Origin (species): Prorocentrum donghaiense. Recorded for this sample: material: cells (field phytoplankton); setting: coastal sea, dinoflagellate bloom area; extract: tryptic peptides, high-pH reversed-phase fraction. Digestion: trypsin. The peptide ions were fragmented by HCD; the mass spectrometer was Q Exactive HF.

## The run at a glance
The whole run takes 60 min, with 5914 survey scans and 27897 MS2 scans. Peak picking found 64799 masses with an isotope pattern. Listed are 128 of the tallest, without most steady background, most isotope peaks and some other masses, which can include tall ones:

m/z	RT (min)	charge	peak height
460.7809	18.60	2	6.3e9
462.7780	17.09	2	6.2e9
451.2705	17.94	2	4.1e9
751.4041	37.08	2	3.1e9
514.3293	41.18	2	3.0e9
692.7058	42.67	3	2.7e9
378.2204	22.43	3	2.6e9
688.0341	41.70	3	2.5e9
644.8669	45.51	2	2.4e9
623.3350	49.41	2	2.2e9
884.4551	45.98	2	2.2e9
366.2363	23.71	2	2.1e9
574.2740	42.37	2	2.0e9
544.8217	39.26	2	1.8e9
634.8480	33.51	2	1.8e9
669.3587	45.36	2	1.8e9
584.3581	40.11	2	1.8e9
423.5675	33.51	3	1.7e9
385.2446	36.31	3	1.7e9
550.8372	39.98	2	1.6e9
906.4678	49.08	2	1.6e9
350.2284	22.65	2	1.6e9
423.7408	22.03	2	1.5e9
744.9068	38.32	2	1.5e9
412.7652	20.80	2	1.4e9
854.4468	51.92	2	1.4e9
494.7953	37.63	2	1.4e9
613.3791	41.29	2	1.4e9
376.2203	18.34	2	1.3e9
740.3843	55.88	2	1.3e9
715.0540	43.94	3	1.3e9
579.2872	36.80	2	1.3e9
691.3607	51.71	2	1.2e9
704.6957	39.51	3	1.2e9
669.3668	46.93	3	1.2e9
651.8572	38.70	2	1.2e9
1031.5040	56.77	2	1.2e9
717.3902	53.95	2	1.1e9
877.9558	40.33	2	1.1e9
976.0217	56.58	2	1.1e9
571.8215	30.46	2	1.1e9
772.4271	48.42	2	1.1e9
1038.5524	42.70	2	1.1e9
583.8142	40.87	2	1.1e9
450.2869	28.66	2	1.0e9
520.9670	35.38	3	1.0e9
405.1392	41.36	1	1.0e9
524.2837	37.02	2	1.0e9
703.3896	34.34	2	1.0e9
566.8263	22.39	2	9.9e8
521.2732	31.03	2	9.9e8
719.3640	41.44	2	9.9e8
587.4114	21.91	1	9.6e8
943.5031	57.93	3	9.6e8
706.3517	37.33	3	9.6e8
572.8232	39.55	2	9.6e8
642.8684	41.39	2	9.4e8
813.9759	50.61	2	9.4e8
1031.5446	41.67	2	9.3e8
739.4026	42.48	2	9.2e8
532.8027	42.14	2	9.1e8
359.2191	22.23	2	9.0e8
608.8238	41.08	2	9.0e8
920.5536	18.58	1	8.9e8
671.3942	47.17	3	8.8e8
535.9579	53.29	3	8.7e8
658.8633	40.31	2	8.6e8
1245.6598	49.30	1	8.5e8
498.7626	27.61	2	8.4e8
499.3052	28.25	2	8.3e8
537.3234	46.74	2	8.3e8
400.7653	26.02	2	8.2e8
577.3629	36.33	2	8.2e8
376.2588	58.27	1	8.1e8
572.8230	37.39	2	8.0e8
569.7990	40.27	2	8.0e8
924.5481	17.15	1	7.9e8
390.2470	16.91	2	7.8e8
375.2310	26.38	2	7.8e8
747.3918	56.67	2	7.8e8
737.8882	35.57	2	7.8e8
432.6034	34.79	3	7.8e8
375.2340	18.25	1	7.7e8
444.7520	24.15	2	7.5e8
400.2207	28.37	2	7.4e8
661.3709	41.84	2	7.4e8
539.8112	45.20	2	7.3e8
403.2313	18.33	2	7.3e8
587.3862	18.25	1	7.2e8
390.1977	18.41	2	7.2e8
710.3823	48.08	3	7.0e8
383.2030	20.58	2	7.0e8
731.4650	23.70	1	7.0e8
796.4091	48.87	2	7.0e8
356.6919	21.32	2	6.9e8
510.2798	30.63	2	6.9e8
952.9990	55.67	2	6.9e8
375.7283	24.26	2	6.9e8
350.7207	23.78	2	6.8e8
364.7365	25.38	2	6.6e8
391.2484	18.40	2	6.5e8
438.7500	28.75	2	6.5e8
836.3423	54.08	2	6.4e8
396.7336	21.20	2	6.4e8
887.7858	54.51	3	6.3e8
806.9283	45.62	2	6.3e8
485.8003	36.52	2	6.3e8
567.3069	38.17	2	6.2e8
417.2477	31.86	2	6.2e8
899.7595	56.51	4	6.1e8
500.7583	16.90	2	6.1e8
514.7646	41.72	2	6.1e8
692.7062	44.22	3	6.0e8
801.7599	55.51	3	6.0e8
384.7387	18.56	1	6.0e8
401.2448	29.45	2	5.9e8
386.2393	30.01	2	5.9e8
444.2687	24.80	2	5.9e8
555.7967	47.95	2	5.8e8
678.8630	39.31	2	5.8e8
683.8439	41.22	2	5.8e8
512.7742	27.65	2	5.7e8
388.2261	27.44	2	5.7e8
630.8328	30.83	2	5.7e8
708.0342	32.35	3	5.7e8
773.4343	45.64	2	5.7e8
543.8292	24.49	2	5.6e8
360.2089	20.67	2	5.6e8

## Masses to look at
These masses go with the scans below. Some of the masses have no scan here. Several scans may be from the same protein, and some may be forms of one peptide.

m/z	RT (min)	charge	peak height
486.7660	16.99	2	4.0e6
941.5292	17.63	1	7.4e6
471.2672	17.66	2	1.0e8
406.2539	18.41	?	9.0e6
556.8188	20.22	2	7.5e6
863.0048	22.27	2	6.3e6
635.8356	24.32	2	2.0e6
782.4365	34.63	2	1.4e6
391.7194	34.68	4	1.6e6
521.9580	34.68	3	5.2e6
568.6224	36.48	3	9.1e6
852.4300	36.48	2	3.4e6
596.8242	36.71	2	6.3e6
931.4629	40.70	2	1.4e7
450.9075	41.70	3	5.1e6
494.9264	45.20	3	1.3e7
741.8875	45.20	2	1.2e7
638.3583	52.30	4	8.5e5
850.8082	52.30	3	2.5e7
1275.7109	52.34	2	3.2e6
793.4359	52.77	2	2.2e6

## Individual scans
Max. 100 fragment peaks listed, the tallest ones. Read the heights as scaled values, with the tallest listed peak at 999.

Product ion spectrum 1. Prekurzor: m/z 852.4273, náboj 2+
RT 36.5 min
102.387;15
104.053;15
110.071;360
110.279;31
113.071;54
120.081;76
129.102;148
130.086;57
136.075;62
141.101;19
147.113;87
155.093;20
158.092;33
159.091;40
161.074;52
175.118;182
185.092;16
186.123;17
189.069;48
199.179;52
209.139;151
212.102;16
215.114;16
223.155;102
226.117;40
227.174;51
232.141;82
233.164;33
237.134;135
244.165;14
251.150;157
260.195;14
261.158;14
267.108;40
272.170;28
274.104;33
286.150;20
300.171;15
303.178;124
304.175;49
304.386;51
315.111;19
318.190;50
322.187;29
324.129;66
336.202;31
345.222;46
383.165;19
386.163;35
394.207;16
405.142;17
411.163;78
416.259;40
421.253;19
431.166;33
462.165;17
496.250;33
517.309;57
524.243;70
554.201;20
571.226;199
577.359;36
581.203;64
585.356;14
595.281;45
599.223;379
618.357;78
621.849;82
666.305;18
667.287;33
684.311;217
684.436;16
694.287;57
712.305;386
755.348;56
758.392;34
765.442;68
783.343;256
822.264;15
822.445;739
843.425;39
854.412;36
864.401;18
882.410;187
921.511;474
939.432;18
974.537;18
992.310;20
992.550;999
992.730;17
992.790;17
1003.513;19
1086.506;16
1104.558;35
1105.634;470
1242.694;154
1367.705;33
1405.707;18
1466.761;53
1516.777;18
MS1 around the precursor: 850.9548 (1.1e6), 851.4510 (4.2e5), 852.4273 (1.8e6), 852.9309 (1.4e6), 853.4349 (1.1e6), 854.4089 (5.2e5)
Peak annotations: 175.118 (y1 +R) | 232.141 (y2 +G) | 303.178 (y3 +A) | 416.259 (y4 +I) | 517.309 (y5 +T) | 618.357 (y6 +T) | 822.445 (y8 +GF) | 921.511 (y9 +V) | 992.550 (y10 +A) | 1105.634 (y11 +L) | 1242.694 (y12 +H) | 621.849 (y12²⁺) | 758.392 (y15²⁺ +SGE) | 189.069 (b2 +GM) | 462.165 (b5 +SGE) | 599.223 (b6 +H) | 712.305 (b7 +L) | 783.343 (b8 +A) | 882.410 (b9 +V) | 939.432 (b10 +G) | 1086.506 (b11 +F) | 158.092 (y1-NH3) | 215.114 (y2-NH3) | 286.150 (y3-NH3) | 974.537 (y10-H2O) | 315.111 (b4-H2O) | 383.165 (b8-H2O²⁺) | 864.401 (b9-H2O) | 161.074 (a2) | 571.226 (a6) | 684.311 (a7) | 755.348 (a8) | 854.412 (a9) | 843.425 (precursor-H2O²⁺) | 223.155 (int. HL-CO) | 251.150 (int. HL) | 267.108 (int. EH) | 274.104 (int. SGE) | 322.187 (int. HLA) | 324.129 (int. GEH) | 405.142 (int. MSGE) | 411.163 (int. SGEH) | 421.253 (int. HLAV) | 104.053 (imm(M)) | 110.071 (imm(H)) | 120.081 (imm(F))
Top hit: GMSGEHLAVGFTTIAGR
Reliability: 99%

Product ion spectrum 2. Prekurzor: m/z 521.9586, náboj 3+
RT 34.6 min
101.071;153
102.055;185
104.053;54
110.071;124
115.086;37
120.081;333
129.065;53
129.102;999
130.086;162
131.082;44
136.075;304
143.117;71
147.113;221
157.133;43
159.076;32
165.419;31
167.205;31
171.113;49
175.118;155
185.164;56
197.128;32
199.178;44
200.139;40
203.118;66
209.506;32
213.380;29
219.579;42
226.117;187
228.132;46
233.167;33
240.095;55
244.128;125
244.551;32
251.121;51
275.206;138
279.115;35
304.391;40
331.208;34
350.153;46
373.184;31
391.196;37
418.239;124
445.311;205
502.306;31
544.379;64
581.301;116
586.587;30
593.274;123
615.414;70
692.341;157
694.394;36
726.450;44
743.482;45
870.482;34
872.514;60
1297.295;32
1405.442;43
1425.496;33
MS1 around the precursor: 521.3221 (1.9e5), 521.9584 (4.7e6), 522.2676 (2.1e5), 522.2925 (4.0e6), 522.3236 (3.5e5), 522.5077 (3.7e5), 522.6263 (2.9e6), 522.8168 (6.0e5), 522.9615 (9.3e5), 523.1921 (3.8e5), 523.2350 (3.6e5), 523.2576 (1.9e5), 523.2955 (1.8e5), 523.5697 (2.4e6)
Peak annotations: 147.113 (y1 +K) | 275.206 (y2 +K) | 445.311 (y4 +GL) | 544.379 (y5 +V) | 615.414 (y6 +A) | 743.482 (y7 +Q) | 872.514 (y8 +E) | 244.128 (b2 +DK) | 391.196 (b3 +F) | 593.274 (b5 +MA) | 692.341 (b6 +V) | 129.102 (y1-H2O) | 130.086 (y1-NH3) | 726.450 (y7-NH3) | 226.117 (b2-H2O) | 373.184 (b3-H2O) | 228.132 (int. AVG) | 350.153 (int. FMA) | 101.071 (imm(Q)) | 102.055 (imm(E)) | 104.053 (imm(M)) | 120.081 (imm(F))
Top hit: DKFMAVEQAVGLKK
Reliability: 99%

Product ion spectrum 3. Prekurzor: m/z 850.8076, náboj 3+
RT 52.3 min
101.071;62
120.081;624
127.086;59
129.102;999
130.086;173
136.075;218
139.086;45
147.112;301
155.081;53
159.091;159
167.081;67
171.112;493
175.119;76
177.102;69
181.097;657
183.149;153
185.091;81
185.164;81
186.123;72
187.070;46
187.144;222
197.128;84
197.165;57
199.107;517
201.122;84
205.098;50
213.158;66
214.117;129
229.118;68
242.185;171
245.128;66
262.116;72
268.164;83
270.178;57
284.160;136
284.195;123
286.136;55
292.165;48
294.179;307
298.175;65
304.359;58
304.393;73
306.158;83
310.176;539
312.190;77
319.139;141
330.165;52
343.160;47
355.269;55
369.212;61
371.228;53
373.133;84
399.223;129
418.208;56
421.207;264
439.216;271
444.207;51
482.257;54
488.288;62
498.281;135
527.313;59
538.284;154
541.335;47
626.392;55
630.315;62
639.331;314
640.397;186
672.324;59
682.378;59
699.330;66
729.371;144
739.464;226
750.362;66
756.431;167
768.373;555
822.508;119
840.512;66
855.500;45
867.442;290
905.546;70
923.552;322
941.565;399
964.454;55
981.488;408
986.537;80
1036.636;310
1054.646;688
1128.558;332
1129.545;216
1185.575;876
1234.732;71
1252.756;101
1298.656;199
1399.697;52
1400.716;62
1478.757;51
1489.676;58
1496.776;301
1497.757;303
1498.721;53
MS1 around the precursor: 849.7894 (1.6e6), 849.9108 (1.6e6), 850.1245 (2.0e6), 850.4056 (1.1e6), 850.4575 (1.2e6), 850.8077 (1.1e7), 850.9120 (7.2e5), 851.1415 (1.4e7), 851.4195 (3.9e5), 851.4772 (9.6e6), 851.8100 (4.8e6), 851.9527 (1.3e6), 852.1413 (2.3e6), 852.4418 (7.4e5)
Peak annotations: 147.112 (y1 +K) | 310.176 (y2 +Y) | 439.216 (y3 +E) | 538.284 (y4 +V) | 639.331 (y5 +T) | 768.373 (y6 +E) | 867.442 (y7 +V) | 981.488 (y8 +N) | 1128.558 (y9 +F) | 1185.575 (y10 +G) | 1298.656 (y11 +I) | 1399.697 (y12 +T) | 1496.776 (y13 +P) | 242.185 (b2 +LK) | 355.269 (b3 +L) | 541.335 (b5 +GE) | 640.397 (b6 +V) | 739.464 (b7 +V) | 840.512 (b8 +T) | 941.565 (b9 +T) | 1054.646 (b10 +I) | 1252.756 (b12 +PT) | 129.102 (y1-H2O) | 130.086 (y1-NH3) | 292.165 (y2-H2O) | 421.207 (y3-H2O) | 750.362 (y6-H2O) | 964.454 (y8-NH3) | 1478.757 (y13-H2O) | 312.190 (b6-NH3²⁺) | 822.508 (b8-H2O) | 923.552 (b9-H2O) | 1036.636 (b10-H2O) | 1234.732 (b12-H2O) | 171.112 (int. LG) | 177.102 (int. GF-CO) | 181.097 (int. PT-H2O) | 186.123 (int. NV-CO) | 187.070 (int. GE) | 199.107 (int. PT) | 201.122 (int. VT) | 205.098 (int. GF) | 214.117 (int. NV) | 229.118 (int. EV) | 262.116 (int. FN) | 319.139 (int. GFN) | 330.165 (int. VET) | 343.160 (int. NVE) | 369.212 (int. PTIG) | 399.223 (int. LGEV) | 418.208 (int. GFNV) | 444.207 (int. NVET) | 120.081 (imm(F)) | 136.075 (imm(Y))
Top hit: LKLGEVVTTIPTIGFNVETVEYK
Reliability: 99%

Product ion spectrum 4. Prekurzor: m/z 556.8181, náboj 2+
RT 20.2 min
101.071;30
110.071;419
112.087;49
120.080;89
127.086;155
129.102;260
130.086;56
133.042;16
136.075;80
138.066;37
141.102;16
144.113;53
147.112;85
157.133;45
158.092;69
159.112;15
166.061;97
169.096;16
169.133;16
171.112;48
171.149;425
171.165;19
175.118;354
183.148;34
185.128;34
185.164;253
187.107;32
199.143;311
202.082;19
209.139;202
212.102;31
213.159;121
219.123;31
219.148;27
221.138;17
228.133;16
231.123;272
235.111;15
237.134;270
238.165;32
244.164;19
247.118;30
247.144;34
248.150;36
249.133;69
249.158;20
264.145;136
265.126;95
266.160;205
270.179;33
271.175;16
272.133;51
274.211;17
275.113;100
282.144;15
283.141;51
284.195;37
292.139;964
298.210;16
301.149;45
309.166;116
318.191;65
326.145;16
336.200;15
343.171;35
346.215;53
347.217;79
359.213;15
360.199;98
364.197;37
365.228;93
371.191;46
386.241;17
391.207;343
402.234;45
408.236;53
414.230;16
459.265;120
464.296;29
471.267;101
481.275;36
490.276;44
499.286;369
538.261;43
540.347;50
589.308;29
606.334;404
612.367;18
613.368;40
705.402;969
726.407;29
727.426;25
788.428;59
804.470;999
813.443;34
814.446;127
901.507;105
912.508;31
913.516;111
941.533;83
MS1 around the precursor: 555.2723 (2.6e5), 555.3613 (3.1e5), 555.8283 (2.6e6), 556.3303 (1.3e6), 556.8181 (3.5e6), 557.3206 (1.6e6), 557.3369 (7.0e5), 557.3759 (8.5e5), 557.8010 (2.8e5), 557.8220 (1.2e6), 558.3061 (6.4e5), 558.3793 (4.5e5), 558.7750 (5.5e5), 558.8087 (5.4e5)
Peak annotations: 175.118 (y1 +R) | 360.199 (y3 +AN) | 459.265 (y4 +V) | 606.334 (y5 +F) | 705.402 (y6 +V) | 804.470 (y7 +V) | 941.533 (y8 +H) | 471.267 (y8²⁺) | 309.166 (b2 +K(+43.01)H) | 408.236 (b3 +V) | 158.092 (y1-NH3) | 272.133 (y2-NH3) | 343.171 (y3-NH3) | 589.308 (y5-NH3) | 292.139 (b2-NH3) | 391.207 (b3-NH3) | 490.276 (b4-NH3) | 144.113 (a1) | 171.112 (int. VA) | 171.149 (int. VV-CO) | 199.143 (int. VV) | 209.139 (int. HV-CO) | 219.148 (int. VF-CO) | 237.134 (int. HV) | 247.144 (int. VF) | 336.200 (int. HVV) | 110.071 (imm(H)) | 112.087 (imm(R-NH3)) | 120.080 (imm(F))
Top hit: K(+43.01)HVVFVANR
Reliability: 50%
Close rivals: (+43.01)-KHVVFVANR, probability 40%
The doubt is over which residue is modified.

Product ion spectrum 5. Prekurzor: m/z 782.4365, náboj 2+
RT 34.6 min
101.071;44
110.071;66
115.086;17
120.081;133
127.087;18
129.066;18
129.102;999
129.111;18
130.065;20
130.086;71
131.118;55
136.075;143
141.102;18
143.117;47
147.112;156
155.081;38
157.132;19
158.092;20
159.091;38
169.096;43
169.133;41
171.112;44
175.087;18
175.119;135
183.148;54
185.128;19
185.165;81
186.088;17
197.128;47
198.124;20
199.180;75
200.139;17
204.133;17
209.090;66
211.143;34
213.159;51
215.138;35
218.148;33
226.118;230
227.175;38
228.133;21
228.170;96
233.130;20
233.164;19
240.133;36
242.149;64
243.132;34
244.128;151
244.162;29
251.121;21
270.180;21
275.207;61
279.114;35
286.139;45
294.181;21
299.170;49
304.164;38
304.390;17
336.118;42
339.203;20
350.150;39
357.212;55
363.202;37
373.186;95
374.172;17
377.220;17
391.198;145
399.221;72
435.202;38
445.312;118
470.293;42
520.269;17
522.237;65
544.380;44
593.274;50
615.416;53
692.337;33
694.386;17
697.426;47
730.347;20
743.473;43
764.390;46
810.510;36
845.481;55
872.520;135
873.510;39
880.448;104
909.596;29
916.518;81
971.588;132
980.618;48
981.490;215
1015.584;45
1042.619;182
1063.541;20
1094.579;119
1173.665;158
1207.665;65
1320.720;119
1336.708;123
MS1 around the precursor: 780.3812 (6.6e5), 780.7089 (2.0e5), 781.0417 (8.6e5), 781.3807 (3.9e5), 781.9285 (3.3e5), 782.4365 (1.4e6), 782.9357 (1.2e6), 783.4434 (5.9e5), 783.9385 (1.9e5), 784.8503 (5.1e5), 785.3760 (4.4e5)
Same neutral mass as scan 2, in a different charge state and at about the same time. Recurring here: scan 2's b6, y1, y2, y4, y5, y6, y7 and y8.
Peak annotations: 147.112 (y1 +K) | 275.207 (y2 +K) | 445.312 (y4 +GL) | 544.380 (y5 +V) | 615.416 (y6 +A) | 743.473 (y7 +Q) | 872.520 (y8 +E) | 971.588 (y9 +V) | 1042.619 (y10 +A) | 1173.665 (y11 +M) | 1320.720 (y12 +F) | 244.128 (b2 +DK) | 391.198 (b3 +F) | 522.237 (b4 +M) | 593.274 (b5 +A) | 692.337 (b6 +V) | 129.102 (y1-H2O) | 130.086 (y1-NH3) | 226.118 (b2-H2O) | 373.186 (b3-H2O) | 374.172 (b3-NH3) | 363.202 (a3) | 228.133 (int. AVG) | 270.180 (int. VGL) | 299.170 (int. QAV) | 350.150 (int. FMA) | 101.071 (imm(Q)) | 120.081 (imm(F))
Top hit: DKFMAVEQAVGLKK
Reliability: 90%

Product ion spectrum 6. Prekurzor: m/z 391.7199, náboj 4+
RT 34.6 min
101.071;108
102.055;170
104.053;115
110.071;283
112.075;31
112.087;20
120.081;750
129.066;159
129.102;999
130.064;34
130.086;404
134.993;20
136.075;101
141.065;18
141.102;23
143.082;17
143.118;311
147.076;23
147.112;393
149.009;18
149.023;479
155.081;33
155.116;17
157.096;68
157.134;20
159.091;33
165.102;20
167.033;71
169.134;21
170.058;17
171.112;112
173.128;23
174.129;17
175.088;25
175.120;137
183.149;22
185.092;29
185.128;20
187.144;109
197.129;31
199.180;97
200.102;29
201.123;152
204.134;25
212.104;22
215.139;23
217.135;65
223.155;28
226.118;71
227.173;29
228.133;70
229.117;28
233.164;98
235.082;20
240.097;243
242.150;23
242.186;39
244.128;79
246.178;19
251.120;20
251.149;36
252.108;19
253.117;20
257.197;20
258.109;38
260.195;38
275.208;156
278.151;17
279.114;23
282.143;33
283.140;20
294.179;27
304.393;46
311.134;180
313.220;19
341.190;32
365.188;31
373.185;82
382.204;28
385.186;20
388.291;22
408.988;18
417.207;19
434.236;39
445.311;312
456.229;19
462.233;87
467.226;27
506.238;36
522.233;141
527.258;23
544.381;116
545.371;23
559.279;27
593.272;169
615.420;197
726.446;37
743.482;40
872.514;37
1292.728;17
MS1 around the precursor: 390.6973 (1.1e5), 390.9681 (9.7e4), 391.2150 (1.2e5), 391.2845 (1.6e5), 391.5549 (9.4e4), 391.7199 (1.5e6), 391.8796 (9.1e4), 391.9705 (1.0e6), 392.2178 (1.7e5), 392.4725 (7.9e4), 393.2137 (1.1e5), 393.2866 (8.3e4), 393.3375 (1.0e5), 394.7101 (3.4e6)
The same neutral mass as scan 2, at another charge and at about the same time. The peaks in common include that scan's b5, y1, y2, y4, y5, y6, y7 and y8.
Peak annotations: 147.112 (y1 +K) | 275.208 (y2 +K) | 388.291 (y3 +L) | 445.311 (y4 +G) | 544.381 (y5 +V) | 615.420 (y6 +A) | 743.482 (y7 +Q) | 872.514 (y8 +E) | 244.128 (b2 +DK) | 522.233 (b4 +FM) | 593.272 (b5 +A) | 129.102 (y1-H2O) | 130.086 (y1-NH3) | 257.197 (y2-H2O) | 726.446 (y7-NH3) | 226.118 (b2-H2O) | 373.185 (b3-H2O) | 228.133 (int. AVG) | 101.071 (imm(Q)) | 102.055 (imm(E)) | 104.053 (imm(M)) | 120.081 (imm(F))
Top hit: DKFMAVEQAVGLKK
Reliability: 99%

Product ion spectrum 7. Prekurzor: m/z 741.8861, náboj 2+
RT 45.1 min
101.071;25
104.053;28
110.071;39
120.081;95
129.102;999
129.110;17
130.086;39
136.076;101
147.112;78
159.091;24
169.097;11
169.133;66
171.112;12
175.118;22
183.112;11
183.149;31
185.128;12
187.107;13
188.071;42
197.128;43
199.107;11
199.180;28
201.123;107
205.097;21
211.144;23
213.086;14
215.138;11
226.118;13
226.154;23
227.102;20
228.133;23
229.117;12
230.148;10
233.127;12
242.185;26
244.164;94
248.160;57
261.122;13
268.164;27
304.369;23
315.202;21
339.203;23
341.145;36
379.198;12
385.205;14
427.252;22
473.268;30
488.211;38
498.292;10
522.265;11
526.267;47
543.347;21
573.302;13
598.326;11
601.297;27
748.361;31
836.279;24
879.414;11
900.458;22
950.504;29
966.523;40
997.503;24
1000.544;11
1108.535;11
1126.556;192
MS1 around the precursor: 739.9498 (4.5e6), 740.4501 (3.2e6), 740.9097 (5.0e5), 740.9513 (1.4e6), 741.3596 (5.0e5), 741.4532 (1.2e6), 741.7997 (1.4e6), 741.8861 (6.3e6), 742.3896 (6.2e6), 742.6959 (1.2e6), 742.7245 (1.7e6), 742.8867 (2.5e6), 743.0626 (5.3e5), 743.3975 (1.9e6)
Peak annotations: 147.112 (y1 +K) | 248.160 (y2 +T) | 379.198 (y3 +M) | 526.267 (y4 +F) | 900.458 (y7 +NFL) | 1126.556 (y9 +PE) | 229.117 (b2 +DL) | 129.102 (y1-H2O) | 130.086 (y1-NH3) | 230.148 (y2-H2O) | 385.205 (y6-NH3²⁺) | 1108.535 (y9-H2O) | 339.203 (b3-H2O) | 201.123 (a2) | 341.145 (int. PEN) | 488.211 (int. PENF) | 522.265 (int. NFLF) | 601.297 (int. PENFL) | 748.361 (int. PENFLF) | 104.053 (imm(M)) | 120.081 (imm(F))
Top hit: DLKPENFLFMTK
Reliability: 99%

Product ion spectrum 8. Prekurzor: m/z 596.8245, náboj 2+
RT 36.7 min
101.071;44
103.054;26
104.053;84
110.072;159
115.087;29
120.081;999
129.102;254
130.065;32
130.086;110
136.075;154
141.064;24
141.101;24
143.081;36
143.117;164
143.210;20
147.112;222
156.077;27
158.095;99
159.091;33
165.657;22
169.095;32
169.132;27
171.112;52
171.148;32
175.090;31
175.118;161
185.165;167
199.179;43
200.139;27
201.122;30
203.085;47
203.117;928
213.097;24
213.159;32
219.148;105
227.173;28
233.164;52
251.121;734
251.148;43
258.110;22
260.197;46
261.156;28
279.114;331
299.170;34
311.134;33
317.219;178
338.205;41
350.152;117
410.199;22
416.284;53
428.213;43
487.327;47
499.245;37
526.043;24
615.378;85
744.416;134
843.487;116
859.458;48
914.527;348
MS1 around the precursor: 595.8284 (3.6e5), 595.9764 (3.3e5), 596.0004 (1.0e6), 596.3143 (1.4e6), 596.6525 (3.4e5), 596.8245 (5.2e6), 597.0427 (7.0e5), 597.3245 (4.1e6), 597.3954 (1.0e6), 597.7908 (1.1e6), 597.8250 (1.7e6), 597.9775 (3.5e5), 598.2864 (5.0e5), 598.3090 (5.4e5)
Peak annotations: 147.112 (y1 +K) | 260.197 (y2 +L) | 317.219 (y3 +G) | 416.284 (y4 +V) | 487.327 (y5 +A) | 615.378 (y6 +Q) | 744.416 (y7 +E) | 843.487 (y8 +V) | 914.527 (y9 +A) | 279.114 (b2 +FM) | 350.152 (b3 +A) | 129.102 (y1-H2O) | 130.086 (y1-NH3) | 251.121 (a2) | 143.117 (int. AV-CO) | 171.112 (int. AV) | 175.090 (int. MA-CO) | 203.085 (int. MA) | 299.170 (int. QAV) | 428.213 (int. AVEQ) | 101.071 (imm(Q)) | 104.053 (imm(M)) | 120.081 (imm(F))
Top hit: FMAVEQAVGLK
Reliability: 99%

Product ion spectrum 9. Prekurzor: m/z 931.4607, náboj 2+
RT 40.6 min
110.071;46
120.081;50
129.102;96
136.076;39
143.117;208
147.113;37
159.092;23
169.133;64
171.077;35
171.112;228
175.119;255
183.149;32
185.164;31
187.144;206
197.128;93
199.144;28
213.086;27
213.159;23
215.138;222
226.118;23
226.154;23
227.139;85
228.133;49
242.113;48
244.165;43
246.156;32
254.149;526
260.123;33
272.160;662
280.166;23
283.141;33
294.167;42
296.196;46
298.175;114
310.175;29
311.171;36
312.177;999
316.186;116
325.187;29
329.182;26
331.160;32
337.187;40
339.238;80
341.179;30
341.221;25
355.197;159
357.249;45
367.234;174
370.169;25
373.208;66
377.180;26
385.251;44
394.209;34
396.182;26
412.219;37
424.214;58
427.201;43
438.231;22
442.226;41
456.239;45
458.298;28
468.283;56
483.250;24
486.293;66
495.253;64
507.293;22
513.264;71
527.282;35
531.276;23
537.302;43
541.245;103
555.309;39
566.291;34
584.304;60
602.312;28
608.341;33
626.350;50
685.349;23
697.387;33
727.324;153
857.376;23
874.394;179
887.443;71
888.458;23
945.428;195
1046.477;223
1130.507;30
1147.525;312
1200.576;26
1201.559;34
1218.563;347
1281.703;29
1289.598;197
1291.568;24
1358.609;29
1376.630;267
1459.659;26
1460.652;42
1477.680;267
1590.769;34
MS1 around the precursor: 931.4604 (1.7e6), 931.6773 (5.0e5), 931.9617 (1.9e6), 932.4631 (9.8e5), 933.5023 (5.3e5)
Peak annotations: 175.119 (y1 +R) | 312.177 (y2 +H) | 427.201 (y3 +N(+0.98)) | 541.245 (y4 +N) | 727.324 (y5 +W) | 874.394 (y6 +F) | 945.428 (y7 +A) | 1046.477 (y8 +T) | 1147.525 (y9 +T) | 1218.563 (y10 +A) | 1289.598 (y11 +A) | 1376.630 (y12 +S) | 1477.680 (y13 +T) | 1590.769 (y14 +I) | 171.112 (b2 +GI) | 272.160 (b3 +T) | 486.293 (b5 +IT) | 294.167 (y2-H2O) | 1130.507 (y9-NH3) | 1358.609 (y12-H2O) | 1459.659 (y13-H2O) | 1460.652 (y13-NH3) | 254.149 (b3-H2O) | 367.234 (b4-H2O) | 468.283 (b5-H2O) | 555.309 (b6-H2O) | 626.350 (b7-H2O) | 697.387 (b8-H2O) | 143.117 (a2) | 244.165 (a3) | 458.298 (a5) | 187.144 (int. IT-CO) | 197.128 (int. IT-H2O) | 215.138 (int. IT) | 242.113 (int. TSA-H2O) | 260.123 (int. TSA) | 298.175 (int. TIT-H2O) | 316.186 (int. TIT) | 331.160 (int. TSAA) | 373.208 (int. ITSA) | 110.071 (imm(H)) | 120.081 (imm(F)) | 159.092 (imm(W))
Top hit: GITITSAATTAFWNN(+0.98)HR
Reliability: 99%

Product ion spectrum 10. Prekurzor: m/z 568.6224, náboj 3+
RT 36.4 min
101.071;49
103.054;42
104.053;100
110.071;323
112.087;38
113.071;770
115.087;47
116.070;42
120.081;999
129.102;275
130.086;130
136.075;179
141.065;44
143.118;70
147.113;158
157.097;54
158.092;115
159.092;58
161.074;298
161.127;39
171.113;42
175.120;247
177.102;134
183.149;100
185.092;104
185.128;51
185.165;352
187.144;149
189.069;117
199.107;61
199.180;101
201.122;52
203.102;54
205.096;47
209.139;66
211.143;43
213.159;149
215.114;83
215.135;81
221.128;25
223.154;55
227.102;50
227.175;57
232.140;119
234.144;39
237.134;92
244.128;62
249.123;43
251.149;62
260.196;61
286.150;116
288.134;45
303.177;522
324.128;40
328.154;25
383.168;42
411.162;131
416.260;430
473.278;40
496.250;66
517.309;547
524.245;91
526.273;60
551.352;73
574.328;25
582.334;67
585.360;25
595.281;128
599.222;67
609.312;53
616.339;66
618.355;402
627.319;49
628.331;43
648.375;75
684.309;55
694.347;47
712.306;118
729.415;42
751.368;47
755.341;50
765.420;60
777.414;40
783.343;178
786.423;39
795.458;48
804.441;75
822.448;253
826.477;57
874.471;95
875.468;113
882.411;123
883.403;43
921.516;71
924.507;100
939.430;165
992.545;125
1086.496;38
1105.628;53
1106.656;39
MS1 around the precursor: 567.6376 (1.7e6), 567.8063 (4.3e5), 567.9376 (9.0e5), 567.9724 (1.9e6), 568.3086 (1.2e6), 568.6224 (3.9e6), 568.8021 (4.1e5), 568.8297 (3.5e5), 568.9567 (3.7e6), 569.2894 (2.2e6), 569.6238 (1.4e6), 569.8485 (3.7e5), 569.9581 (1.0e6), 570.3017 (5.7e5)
The same neutral mass as scan 1, in a different charge state and at about the same time. Shared peaks include that scan's y3, y4, y5, y6, y8, y9, y10 and y11.
Peak annotations: 175.120 (y1 +R) | 232.140 (y2 +G) | 303.177 (y3 +A) | 416.260 (y4 +I) | 517.309 (y5 +T) | 618.355 (y6 +T) | 765.420 (y7 +F) | 822.448 (y8 +G) | 921.516 (y9 +V) | 992.545 (y10 +A) | 1105.628 (y11 +L) | 189.069 (b2 +GM) | 599.222 (b6) | 712.306 (b7 +L) | 783.343 (b8 +A) | 882.411 (b9 +V) | 939.430 (b10 +G) | 1086.496 (b11 +F) | 158.092 (y1-NH3) | 215.114 (y2-NH3) | 286.150 (y3-NH3) | 804.441 (y8-H2O) | 383.168 (b8-H2O²⁺) | 161.074 (a2) | 684.309 (a7) | 129.102 (int. VG-CO) | 143.118 (int. AV-CO) | 157.097 (int. VG) | 171.113 (int. AV) | 177.102 (int. GF-CO) | 185.092 (int. TT-H2O) | 185.128 (int. LA) | 203.102 (int. TT) | 205.096 (int. GF) | 221.128 (int. FT-CO) | 223.154 (int. HL-CO) | 249.123 (int. FT) | 251.149 (int. HL) | 324.128 (int. GEH) | 411.162 (int. SGEH) | 104.053 (imm(M)) | 110.071 (imm(H)) | 112.087 (imm(R-NH3)) | 120.081 (imm(F))
Top hit: GMSGEHLAVGFTTIAGR
Reliability: 99%

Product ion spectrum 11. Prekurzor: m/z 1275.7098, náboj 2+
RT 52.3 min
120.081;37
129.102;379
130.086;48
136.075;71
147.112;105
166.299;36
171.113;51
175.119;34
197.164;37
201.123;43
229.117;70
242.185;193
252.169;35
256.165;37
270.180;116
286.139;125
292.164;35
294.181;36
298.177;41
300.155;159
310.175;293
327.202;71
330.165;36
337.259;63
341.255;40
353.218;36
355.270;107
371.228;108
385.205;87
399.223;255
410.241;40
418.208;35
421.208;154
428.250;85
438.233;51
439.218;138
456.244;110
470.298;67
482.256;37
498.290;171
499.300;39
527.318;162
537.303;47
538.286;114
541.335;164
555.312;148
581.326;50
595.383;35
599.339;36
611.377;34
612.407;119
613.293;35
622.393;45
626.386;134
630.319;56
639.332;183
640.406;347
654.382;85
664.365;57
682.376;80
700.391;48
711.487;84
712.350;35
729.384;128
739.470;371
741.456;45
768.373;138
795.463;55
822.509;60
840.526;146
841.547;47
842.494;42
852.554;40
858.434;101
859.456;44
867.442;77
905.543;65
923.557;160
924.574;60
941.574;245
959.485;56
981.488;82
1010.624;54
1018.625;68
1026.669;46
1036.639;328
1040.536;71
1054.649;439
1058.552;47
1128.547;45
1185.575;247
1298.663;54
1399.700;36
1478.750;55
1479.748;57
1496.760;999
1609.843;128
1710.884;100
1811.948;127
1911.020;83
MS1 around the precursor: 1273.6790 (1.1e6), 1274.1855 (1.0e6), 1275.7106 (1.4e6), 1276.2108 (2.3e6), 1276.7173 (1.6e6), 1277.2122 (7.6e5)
The same neutral mass as scan 3, at another charge and at about the same time. Shared peaks include that scan's y6, y7, y8, y9, y10, y11, y12 and y13.
Peak annotations: 147.112 (y1 +K) | 310.175 (y2 +Y) | 439.218 (y3 +E) | 538.286 (y4 +V) | 639.332 (y5 +T) | 768.373 (y6 +E) | 867.442 (y7 +V) | 981.488 (y8 +N) | 1128.547 (y9 +F) | 1185.575 (y10 +G) | 1298.663 (y11 +I) | 1399.700 (y12 +T) | 1496.760 (y13 +P) | 1609.843 (y14 +I) | 1710.884 (y15 +T) | 1811.948 (y16 +T) | 1911.020 (y17 +V) | 242.185 (b2 +LK) | 355.270 (b3 +L) | 541.335 (b5 +GE) | 640.406 (b6 +V) | 739.470 (b7 +V) | 840.526 (b8 +T) | 941.574 (b9 +T) | 1054.649 (b10 +I) | 842.494 (b16²⁺) | 129.102 (y1-H2O) | 130.086 (y1-NH3) | 292.164 (y2-H2O) | 421.208 (y3-H2O) | 1478.750 (y13-H2O) | 1479.748 (y13-NH3) | 337.259 (b3-H2O) | 622.393 (b6-H2O) | 822.509 (b8-H2O) | 923.557 (b9-H2O) | 1036.639 (b10-H2O) | 612.407 (a6) | 171.113 (int. LG) | 201.123 (int. VT) | 229.117 (int. EV) | 286.139 (int. GEV) | 300.155 (int. LGE) | 330.165 (int. VET) | 385.205 (int. GEVV) | 399.223 (int. LGEV) | 418.208 (int. GFNV) | 428.250 (int. KLGE) | 630.319 (int. PTIGFN) | 120.081 (imm(F)) | 136.075 (imm(Y))
Top hit: LKLGEVVTTIPTIGFNVETVEYK
Reliability: 99%

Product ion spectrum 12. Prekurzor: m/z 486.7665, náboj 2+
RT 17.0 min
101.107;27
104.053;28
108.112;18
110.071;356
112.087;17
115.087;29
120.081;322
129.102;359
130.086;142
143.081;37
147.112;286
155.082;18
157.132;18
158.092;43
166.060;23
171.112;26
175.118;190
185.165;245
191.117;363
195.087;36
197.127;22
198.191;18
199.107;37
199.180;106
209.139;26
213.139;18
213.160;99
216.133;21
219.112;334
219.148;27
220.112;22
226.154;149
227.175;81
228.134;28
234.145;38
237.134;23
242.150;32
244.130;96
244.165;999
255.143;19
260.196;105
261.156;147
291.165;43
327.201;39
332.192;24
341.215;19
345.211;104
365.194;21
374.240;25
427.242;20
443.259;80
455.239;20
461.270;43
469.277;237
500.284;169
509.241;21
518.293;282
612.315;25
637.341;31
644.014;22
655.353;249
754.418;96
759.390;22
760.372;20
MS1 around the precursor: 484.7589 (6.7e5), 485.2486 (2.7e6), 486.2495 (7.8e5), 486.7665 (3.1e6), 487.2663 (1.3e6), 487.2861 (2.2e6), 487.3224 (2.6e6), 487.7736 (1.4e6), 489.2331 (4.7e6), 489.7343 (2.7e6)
Peak annotations: 147.112 (y1 +K) | 234.145 (y2 +S) | 291.165 (y3 +G) | 461.270 (y5 +GL) | 518.293 (y6 +G) | 655.353 (y7 +H) | 754.418 (y8 +V) | 219.112 (b2 +AF) | 455.239 (b4 +VH) | 129.102 (y1-H2O) | 130.086 (y1-NH3) | 216.133 (y2-H2O) | 443.259 (y5-H2O) | 500.284 (y6-H2O) | 637.341 (y7-H2O) | 191.117 (a2) | 427.242 (a4) | 171.112 (int. GL) | 195.087 (int. HG) | 209.139 (int. VH-CO) | 228.134 (int. GGL) | 237.134 (int. VH) | 365.194 (int. HGGL) | 101.107 (imm(K)) | 110.071 (imm(H)) | 120.081 (imm(F))
Top hit: AFVHGGLGSK
Reliability: 98%

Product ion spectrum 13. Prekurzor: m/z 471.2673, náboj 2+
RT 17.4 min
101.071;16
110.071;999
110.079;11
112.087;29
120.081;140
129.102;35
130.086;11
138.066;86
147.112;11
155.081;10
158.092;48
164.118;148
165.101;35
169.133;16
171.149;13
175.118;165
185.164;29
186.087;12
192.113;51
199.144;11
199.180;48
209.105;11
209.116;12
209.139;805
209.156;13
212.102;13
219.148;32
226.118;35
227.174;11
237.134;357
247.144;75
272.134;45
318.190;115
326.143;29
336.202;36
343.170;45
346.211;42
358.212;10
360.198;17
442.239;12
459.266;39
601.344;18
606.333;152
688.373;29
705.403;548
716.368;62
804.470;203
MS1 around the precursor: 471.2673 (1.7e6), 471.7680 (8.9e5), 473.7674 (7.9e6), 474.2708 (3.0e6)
Peak annotations: 175.118 (y1 +R) | 360.198 (y3 +AN) | 459.266 (y4 +V) | 606.333 (y5 +F) | 705.403 (y6 +V) | 804.470 (y7 +V) | 237.134 (b2 +HV) | 336.202 (b3 +V) | 158.092 (y1-NH3) | 272.134 (y2-NH3) | 343.170 (y3-NH3) | 442.239 (y4-NH3) | 688.373 (y6-NH3) | 318.190 (b3-H2O) | 209.139 (a2) | 171.149 (int. VV-CO) | 186.087 (int. AN) | 199.144 (int. VV) | 219.148 (int. VF-CO) | 247.144 (int. VF) | 346.211 (int. VVF) | 110.071 (imm(H)) | 112.087 (imm(R-NH3)) | 120.081 (imm(F))
Top hit: HVVFVANR
Reliability: 99%

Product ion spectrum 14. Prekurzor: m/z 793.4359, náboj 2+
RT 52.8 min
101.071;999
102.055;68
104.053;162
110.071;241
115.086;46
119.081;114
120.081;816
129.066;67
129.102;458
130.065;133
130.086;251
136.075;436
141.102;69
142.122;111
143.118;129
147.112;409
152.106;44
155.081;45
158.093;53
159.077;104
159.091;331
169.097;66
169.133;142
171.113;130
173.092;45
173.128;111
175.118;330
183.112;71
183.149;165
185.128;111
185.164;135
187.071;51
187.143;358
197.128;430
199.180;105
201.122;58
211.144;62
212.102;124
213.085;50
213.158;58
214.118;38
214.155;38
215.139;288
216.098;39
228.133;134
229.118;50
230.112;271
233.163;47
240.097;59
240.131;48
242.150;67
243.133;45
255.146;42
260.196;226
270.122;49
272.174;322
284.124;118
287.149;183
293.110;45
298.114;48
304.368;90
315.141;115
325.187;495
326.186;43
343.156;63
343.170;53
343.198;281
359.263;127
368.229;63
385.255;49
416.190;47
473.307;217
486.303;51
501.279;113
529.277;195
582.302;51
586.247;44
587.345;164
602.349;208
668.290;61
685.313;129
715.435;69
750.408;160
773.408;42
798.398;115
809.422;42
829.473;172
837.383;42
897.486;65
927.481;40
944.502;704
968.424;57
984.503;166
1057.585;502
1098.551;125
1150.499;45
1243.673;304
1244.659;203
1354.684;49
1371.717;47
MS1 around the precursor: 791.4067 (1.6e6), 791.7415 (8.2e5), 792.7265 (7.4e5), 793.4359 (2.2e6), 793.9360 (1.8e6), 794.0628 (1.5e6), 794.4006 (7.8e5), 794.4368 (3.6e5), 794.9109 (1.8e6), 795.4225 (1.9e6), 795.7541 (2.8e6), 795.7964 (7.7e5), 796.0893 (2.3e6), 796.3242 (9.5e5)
Peak annotations: 147.112 (y1 +K) | 260.196 (y2 +I) | 359.263 (y3 +V) | 473.307 (y4 +N) | 602.349 (y5 +E) | 715.435 (y6 +L) | 829.473 (y7 +N) | 944.502 (y8 +D) | 1057.585 (y9 +I) | 1243.673 (y10 +W) | 1371.717 (y11 +Q) | 215.139 (b2 +LT) | 343.198 (b3 +Q) | 529.277 (b4 +W) | 984.503 (b8) | 129.102 (y1-H2O) | 130.086 (y1-NH3) | 927.481 (y8-NH3) | 1354.684 (y11-NH3) | 197.128 (b2-H2O) | 325.187 (b3-H2O) | 187.143 (a2) | 501.279 (a4) | 416.190 (int. TQW) | 101.071 (imm(Q)) | 102.055 (imm(E)) | 159.091 (imm(W))
Top hit: LTQWIDNLENVIK
Reliability: 99%

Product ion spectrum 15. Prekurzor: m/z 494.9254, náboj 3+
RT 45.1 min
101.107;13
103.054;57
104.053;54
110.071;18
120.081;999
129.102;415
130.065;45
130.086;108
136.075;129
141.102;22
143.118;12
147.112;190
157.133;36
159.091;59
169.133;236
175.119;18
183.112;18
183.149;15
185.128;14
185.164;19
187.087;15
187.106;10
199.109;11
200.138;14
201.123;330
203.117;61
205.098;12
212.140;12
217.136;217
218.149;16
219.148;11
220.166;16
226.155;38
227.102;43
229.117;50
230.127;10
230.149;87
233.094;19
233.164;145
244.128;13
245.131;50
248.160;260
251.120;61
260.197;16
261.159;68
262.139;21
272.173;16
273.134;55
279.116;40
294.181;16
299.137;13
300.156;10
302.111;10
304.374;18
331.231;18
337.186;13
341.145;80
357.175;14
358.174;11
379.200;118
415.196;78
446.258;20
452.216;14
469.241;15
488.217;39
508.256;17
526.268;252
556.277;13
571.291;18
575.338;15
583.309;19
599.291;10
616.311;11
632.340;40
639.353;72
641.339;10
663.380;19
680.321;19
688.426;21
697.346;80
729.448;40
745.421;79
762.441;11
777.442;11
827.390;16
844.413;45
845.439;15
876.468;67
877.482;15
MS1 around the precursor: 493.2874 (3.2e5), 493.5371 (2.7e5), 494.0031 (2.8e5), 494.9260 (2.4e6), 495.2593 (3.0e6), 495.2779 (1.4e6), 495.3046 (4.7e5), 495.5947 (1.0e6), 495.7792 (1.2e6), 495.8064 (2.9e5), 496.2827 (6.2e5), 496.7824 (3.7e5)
Same neutral mass as scan 7, at another charge and at about the same time. Shared peaks include that scan's b2, y1, y2, y3 and y4.
Peak annotations: 147.112 (y1 +K) | 248.160 (y2 +T) | 379.200 (y3 +M) | 526.268 (y4 +F) | 639.353 (y5 +L) | 229.117 (b2 +DL) | 583.309 (b5 +KPE) | 697.346 (b6 +N) | 844.413 (b7 +F) | 129.102 (y1-H2O) | 130.086 (y1-NH3) | 230.149 (y2-H2O) | 508.256 (y4-H2O) | 680.321 (b6-NH3) | 827.390 (b7-NH3) | 201.123 (a2) | 199.109 (int. PE-CO) | 205.098 (int. MT-CO) | 226.155 (int. KP) | 227.102 (int. PE) | 233.094 (int. MT) | 233.164 (int. FL-CO) | 251.120 (int. FM-CO) | 261.159 (int. FL) | 279.116 (int. FM) | 341.145 (int. PEN) | 469.241 (int. KPEN) | 101.107 (imm(K)) | 104.053 (imm(M)) | 120.081 (imm(F))
Top hit: DLKPENFLFMTK
Reliability: 99%

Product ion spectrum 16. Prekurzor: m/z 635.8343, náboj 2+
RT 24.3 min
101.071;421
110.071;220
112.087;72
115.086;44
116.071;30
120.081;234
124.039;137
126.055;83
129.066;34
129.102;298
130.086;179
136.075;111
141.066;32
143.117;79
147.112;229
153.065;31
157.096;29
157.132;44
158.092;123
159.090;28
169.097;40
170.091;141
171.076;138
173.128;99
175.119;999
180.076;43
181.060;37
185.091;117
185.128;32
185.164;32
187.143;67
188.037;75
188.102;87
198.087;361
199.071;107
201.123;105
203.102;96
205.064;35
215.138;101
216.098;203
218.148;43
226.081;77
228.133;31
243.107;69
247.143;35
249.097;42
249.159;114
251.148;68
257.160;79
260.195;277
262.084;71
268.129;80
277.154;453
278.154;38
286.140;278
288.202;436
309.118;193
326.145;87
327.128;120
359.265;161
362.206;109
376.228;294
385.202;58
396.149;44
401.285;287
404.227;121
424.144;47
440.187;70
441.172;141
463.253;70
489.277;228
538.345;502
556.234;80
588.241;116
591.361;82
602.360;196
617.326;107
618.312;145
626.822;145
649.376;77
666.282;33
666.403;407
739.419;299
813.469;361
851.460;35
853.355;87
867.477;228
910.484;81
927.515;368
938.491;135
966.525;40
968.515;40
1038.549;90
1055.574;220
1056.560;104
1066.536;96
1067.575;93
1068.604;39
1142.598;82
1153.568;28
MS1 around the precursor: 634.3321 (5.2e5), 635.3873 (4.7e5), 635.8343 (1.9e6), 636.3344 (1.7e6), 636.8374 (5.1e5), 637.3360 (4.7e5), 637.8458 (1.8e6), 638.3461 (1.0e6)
Peak annotations: 175.119 (y1 +R) | 288.202 (y2 +L) | 401.285 (y3 +I) | 538.345 (y4 +H) | 666.403 (y5 +Q) | 813.469 (y6 +F) | 927.515 (y7 +N) | 1055.574 (y8 +Q) | 1142.598 (y9 +S) | 216.098 (b2 +QS) | 158.092 (y1-NH3) | 649.376 (y5-NH3) | 910.484 (y7-NH3) | 1038.549 (y8-NH3) | 198.087 (b2-H2O) | 199.071 (b2-NH3) | 326.145 (b3-H2O) | 327.128 (b3-NH3) | 440.187 (b4-H2O) | 441.172 (b4-NH3) | 588.241 (b5-NH3) | 853.355 (b7-NH3) | 101.071 (a1) | 188.102 (a2) | 626.822 (precursor-H2O²⁺) | 243.107 (int. QN) | 251.148 (int. HI) | 110.071 (imm(H)) | 112.087 (imm(R-NH3)) | 120.081 (imm(F))
Top hit: QSQNFQHILR
Reliability: 99%

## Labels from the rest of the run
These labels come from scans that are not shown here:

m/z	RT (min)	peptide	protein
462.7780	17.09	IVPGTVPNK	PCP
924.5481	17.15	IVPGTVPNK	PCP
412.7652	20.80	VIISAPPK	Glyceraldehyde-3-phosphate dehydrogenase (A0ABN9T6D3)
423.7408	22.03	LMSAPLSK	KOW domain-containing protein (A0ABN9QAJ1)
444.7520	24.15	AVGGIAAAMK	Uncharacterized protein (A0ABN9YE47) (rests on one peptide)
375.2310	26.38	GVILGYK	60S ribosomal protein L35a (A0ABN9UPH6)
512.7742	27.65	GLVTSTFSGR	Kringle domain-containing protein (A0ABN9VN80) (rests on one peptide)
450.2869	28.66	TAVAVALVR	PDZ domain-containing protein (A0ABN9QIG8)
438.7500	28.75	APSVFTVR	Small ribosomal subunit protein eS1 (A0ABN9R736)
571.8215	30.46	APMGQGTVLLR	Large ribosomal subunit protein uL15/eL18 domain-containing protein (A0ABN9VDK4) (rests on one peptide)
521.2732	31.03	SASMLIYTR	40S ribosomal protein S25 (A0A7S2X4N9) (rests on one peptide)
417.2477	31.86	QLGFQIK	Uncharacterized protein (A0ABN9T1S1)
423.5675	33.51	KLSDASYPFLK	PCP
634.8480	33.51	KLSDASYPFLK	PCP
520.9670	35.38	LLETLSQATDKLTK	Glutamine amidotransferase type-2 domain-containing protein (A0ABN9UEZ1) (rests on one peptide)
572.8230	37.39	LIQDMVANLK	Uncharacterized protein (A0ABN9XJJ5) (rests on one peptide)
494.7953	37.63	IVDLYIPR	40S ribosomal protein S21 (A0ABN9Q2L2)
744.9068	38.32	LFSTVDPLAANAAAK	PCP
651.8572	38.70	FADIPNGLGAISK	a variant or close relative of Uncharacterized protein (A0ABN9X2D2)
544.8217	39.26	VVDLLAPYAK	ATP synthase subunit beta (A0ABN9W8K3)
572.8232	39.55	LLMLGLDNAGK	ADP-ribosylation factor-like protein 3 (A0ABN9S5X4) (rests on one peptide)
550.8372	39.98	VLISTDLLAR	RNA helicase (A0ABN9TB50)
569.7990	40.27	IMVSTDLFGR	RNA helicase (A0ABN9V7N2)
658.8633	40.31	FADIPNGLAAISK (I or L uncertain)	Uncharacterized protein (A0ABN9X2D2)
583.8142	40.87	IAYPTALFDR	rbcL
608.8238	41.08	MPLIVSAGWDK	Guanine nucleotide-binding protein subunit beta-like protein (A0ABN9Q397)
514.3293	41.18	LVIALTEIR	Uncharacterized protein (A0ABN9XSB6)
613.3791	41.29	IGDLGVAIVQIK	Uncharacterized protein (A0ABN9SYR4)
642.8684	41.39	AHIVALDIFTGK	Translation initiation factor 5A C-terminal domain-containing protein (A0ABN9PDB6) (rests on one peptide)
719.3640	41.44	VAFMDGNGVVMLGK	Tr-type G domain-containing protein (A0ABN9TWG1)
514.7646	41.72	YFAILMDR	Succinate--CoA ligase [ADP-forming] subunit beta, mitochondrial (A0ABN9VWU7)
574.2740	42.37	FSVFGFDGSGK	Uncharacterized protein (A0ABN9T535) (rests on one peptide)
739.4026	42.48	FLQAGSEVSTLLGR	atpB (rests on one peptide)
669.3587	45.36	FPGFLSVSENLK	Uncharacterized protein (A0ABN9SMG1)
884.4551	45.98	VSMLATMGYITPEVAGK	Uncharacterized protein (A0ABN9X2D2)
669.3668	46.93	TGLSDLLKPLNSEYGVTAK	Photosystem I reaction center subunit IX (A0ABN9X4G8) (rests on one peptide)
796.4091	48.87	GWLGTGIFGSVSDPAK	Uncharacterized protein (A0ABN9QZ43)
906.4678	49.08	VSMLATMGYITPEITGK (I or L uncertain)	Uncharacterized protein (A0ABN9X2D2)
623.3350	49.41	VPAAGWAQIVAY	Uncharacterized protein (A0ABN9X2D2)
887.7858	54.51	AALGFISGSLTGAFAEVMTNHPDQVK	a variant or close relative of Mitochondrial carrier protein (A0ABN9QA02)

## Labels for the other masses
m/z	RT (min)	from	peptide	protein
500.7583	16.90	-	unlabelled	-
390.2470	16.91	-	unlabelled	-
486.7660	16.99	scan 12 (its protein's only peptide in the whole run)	AFVHGGLGSK	glutaminase (A0ABN9PYG8) (rests on one peptide)
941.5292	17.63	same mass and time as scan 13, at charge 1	HVVFVANR	40S ribosomal protein S7 (A0ABN9RNP8)
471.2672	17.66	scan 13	HVVFVANR	40S ribosomal protein S7 (A0ABN9RNP8)
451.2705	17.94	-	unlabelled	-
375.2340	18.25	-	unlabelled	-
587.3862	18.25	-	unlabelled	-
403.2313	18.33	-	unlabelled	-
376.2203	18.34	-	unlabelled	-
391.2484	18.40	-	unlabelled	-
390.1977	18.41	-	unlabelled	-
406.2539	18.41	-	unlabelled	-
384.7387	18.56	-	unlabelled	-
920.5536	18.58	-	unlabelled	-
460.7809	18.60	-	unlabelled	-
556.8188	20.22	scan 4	K(+43.01)HVVFVANR (site uncertain)	40S ribosomal protein S7 (A0ABN9RNP8)
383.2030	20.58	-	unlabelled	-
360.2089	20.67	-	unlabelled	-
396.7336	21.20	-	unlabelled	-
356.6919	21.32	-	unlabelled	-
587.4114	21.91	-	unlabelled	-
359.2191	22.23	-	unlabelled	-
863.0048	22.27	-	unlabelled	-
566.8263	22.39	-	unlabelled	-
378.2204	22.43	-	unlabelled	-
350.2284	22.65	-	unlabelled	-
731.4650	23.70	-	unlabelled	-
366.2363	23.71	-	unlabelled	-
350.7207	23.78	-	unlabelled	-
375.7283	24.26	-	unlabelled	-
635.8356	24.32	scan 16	QSQNFQHILR	40S ribosomal protein S18 (A0ABN9UL79)
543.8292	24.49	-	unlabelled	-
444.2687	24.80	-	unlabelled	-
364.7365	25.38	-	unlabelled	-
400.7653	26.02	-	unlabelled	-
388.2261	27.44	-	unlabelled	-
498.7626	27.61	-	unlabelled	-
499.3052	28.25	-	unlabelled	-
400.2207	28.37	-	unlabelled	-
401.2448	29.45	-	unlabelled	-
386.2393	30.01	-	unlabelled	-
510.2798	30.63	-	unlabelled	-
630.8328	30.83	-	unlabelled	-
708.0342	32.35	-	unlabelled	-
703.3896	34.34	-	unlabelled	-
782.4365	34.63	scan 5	DKFMAVEQAVGLKK	Solute-binding protein family 3/N-terminal domain-containing protein (A0ABN9WNE2)
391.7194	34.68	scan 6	DKFMAVEQAVGLKK	Solute-binding protein family 3/N-terminal domain-containing protein (A0ABN9WNE2)
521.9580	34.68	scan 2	DKFMAVEQAVGLKK	Solute-binding protein family 3/N-terminal domain-containing protein (A0ABN9WNE2)
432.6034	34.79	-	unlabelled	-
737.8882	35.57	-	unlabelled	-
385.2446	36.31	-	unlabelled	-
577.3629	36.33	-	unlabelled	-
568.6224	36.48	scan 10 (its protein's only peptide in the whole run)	GMSGEHLAVGFTTIAGR	K Homology domain-containing protein (A0ABN9PTC2) (rests on one peptide)
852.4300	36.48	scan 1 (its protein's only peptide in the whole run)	GMSGEHLAVGFTTIAGR	K Homology domain-containing protein (A0ABN9PTC2) (rests on one peptide)
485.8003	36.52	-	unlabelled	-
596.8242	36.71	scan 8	FMAVEQAVGLK	Solute-binding protein family 3/N-terminal domain-containing protein (A0ABN9WNE2)
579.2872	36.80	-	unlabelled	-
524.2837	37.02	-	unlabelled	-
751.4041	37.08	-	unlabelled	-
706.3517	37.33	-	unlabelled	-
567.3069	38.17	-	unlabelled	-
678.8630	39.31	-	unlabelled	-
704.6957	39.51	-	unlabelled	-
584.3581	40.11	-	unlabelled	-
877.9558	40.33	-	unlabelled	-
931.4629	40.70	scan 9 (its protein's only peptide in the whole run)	GITITSAATTAFWNN(+0.98)HR	Tr-type G domain-containing protein (A0ABN9PK17) (rests on one peptide)
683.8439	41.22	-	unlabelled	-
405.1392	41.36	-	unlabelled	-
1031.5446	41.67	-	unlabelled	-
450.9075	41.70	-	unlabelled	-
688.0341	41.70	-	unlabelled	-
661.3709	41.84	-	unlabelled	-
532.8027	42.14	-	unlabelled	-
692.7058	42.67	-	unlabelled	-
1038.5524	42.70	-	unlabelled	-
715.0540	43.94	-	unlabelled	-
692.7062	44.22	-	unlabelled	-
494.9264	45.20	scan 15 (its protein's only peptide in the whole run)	DLKPENFLFMTK	Calmodulin (A0ABN9WYF2) (rests on one peptide)
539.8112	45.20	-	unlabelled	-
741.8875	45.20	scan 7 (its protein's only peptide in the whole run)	DLKPENFLFMTK	Calmodulin (A0ABN9WYF2) (rests on one peptide)
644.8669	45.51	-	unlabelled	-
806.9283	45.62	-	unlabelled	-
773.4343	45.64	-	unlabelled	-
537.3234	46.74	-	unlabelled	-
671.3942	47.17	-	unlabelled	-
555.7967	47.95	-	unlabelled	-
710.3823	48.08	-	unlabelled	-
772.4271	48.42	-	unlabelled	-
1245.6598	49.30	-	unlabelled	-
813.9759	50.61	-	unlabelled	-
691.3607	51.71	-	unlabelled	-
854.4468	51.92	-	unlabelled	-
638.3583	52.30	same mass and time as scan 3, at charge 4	LKLGEVVTTIPTIGFNVETVEYK	ADP-ribosylation factor 6 (A0ABN9RL37)
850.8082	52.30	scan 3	LKLGEVVTTIPTIGFNVETVEYK	ADP-ribosylation factor 6 (A0ABN9RL37)
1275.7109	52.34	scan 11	LKLGEVVTTIPTIGFNVETVEYK	ADP-ribosylation factor 6 (A0ABN9RL37)
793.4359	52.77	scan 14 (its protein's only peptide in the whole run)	LTQWIDNLENVIK	Eukaryotic translation initiation factor 3 subunit M (A0ABN9TIM8) (rests on one peptide)
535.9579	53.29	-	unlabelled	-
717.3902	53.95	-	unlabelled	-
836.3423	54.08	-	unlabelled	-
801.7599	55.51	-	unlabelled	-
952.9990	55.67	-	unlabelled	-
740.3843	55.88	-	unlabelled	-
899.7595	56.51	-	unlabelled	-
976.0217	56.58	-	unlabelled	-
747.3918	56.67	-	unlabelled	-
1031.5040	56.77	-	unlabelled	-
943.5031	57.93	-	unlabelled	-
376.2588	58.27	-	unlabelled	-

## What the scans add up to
- Scans 2, 5, 6 and 8: 2 peptides of Solute-binding protein family 3/N-terminal domain-containing protein (PCOR1329_LOCUS68532, A0ABN9WNE2, Prorocentrum cordatum). These scans cover residues 212-225 of its 263 residues.
- Scans 4 and 13: 2 peptides of 40S ribosomal protein S7 (PCOR1329_LOCUS21439, A0ABN9RNP8, Prorocentrum cordatum). These scans cover residues 114-122 of its 208 residues.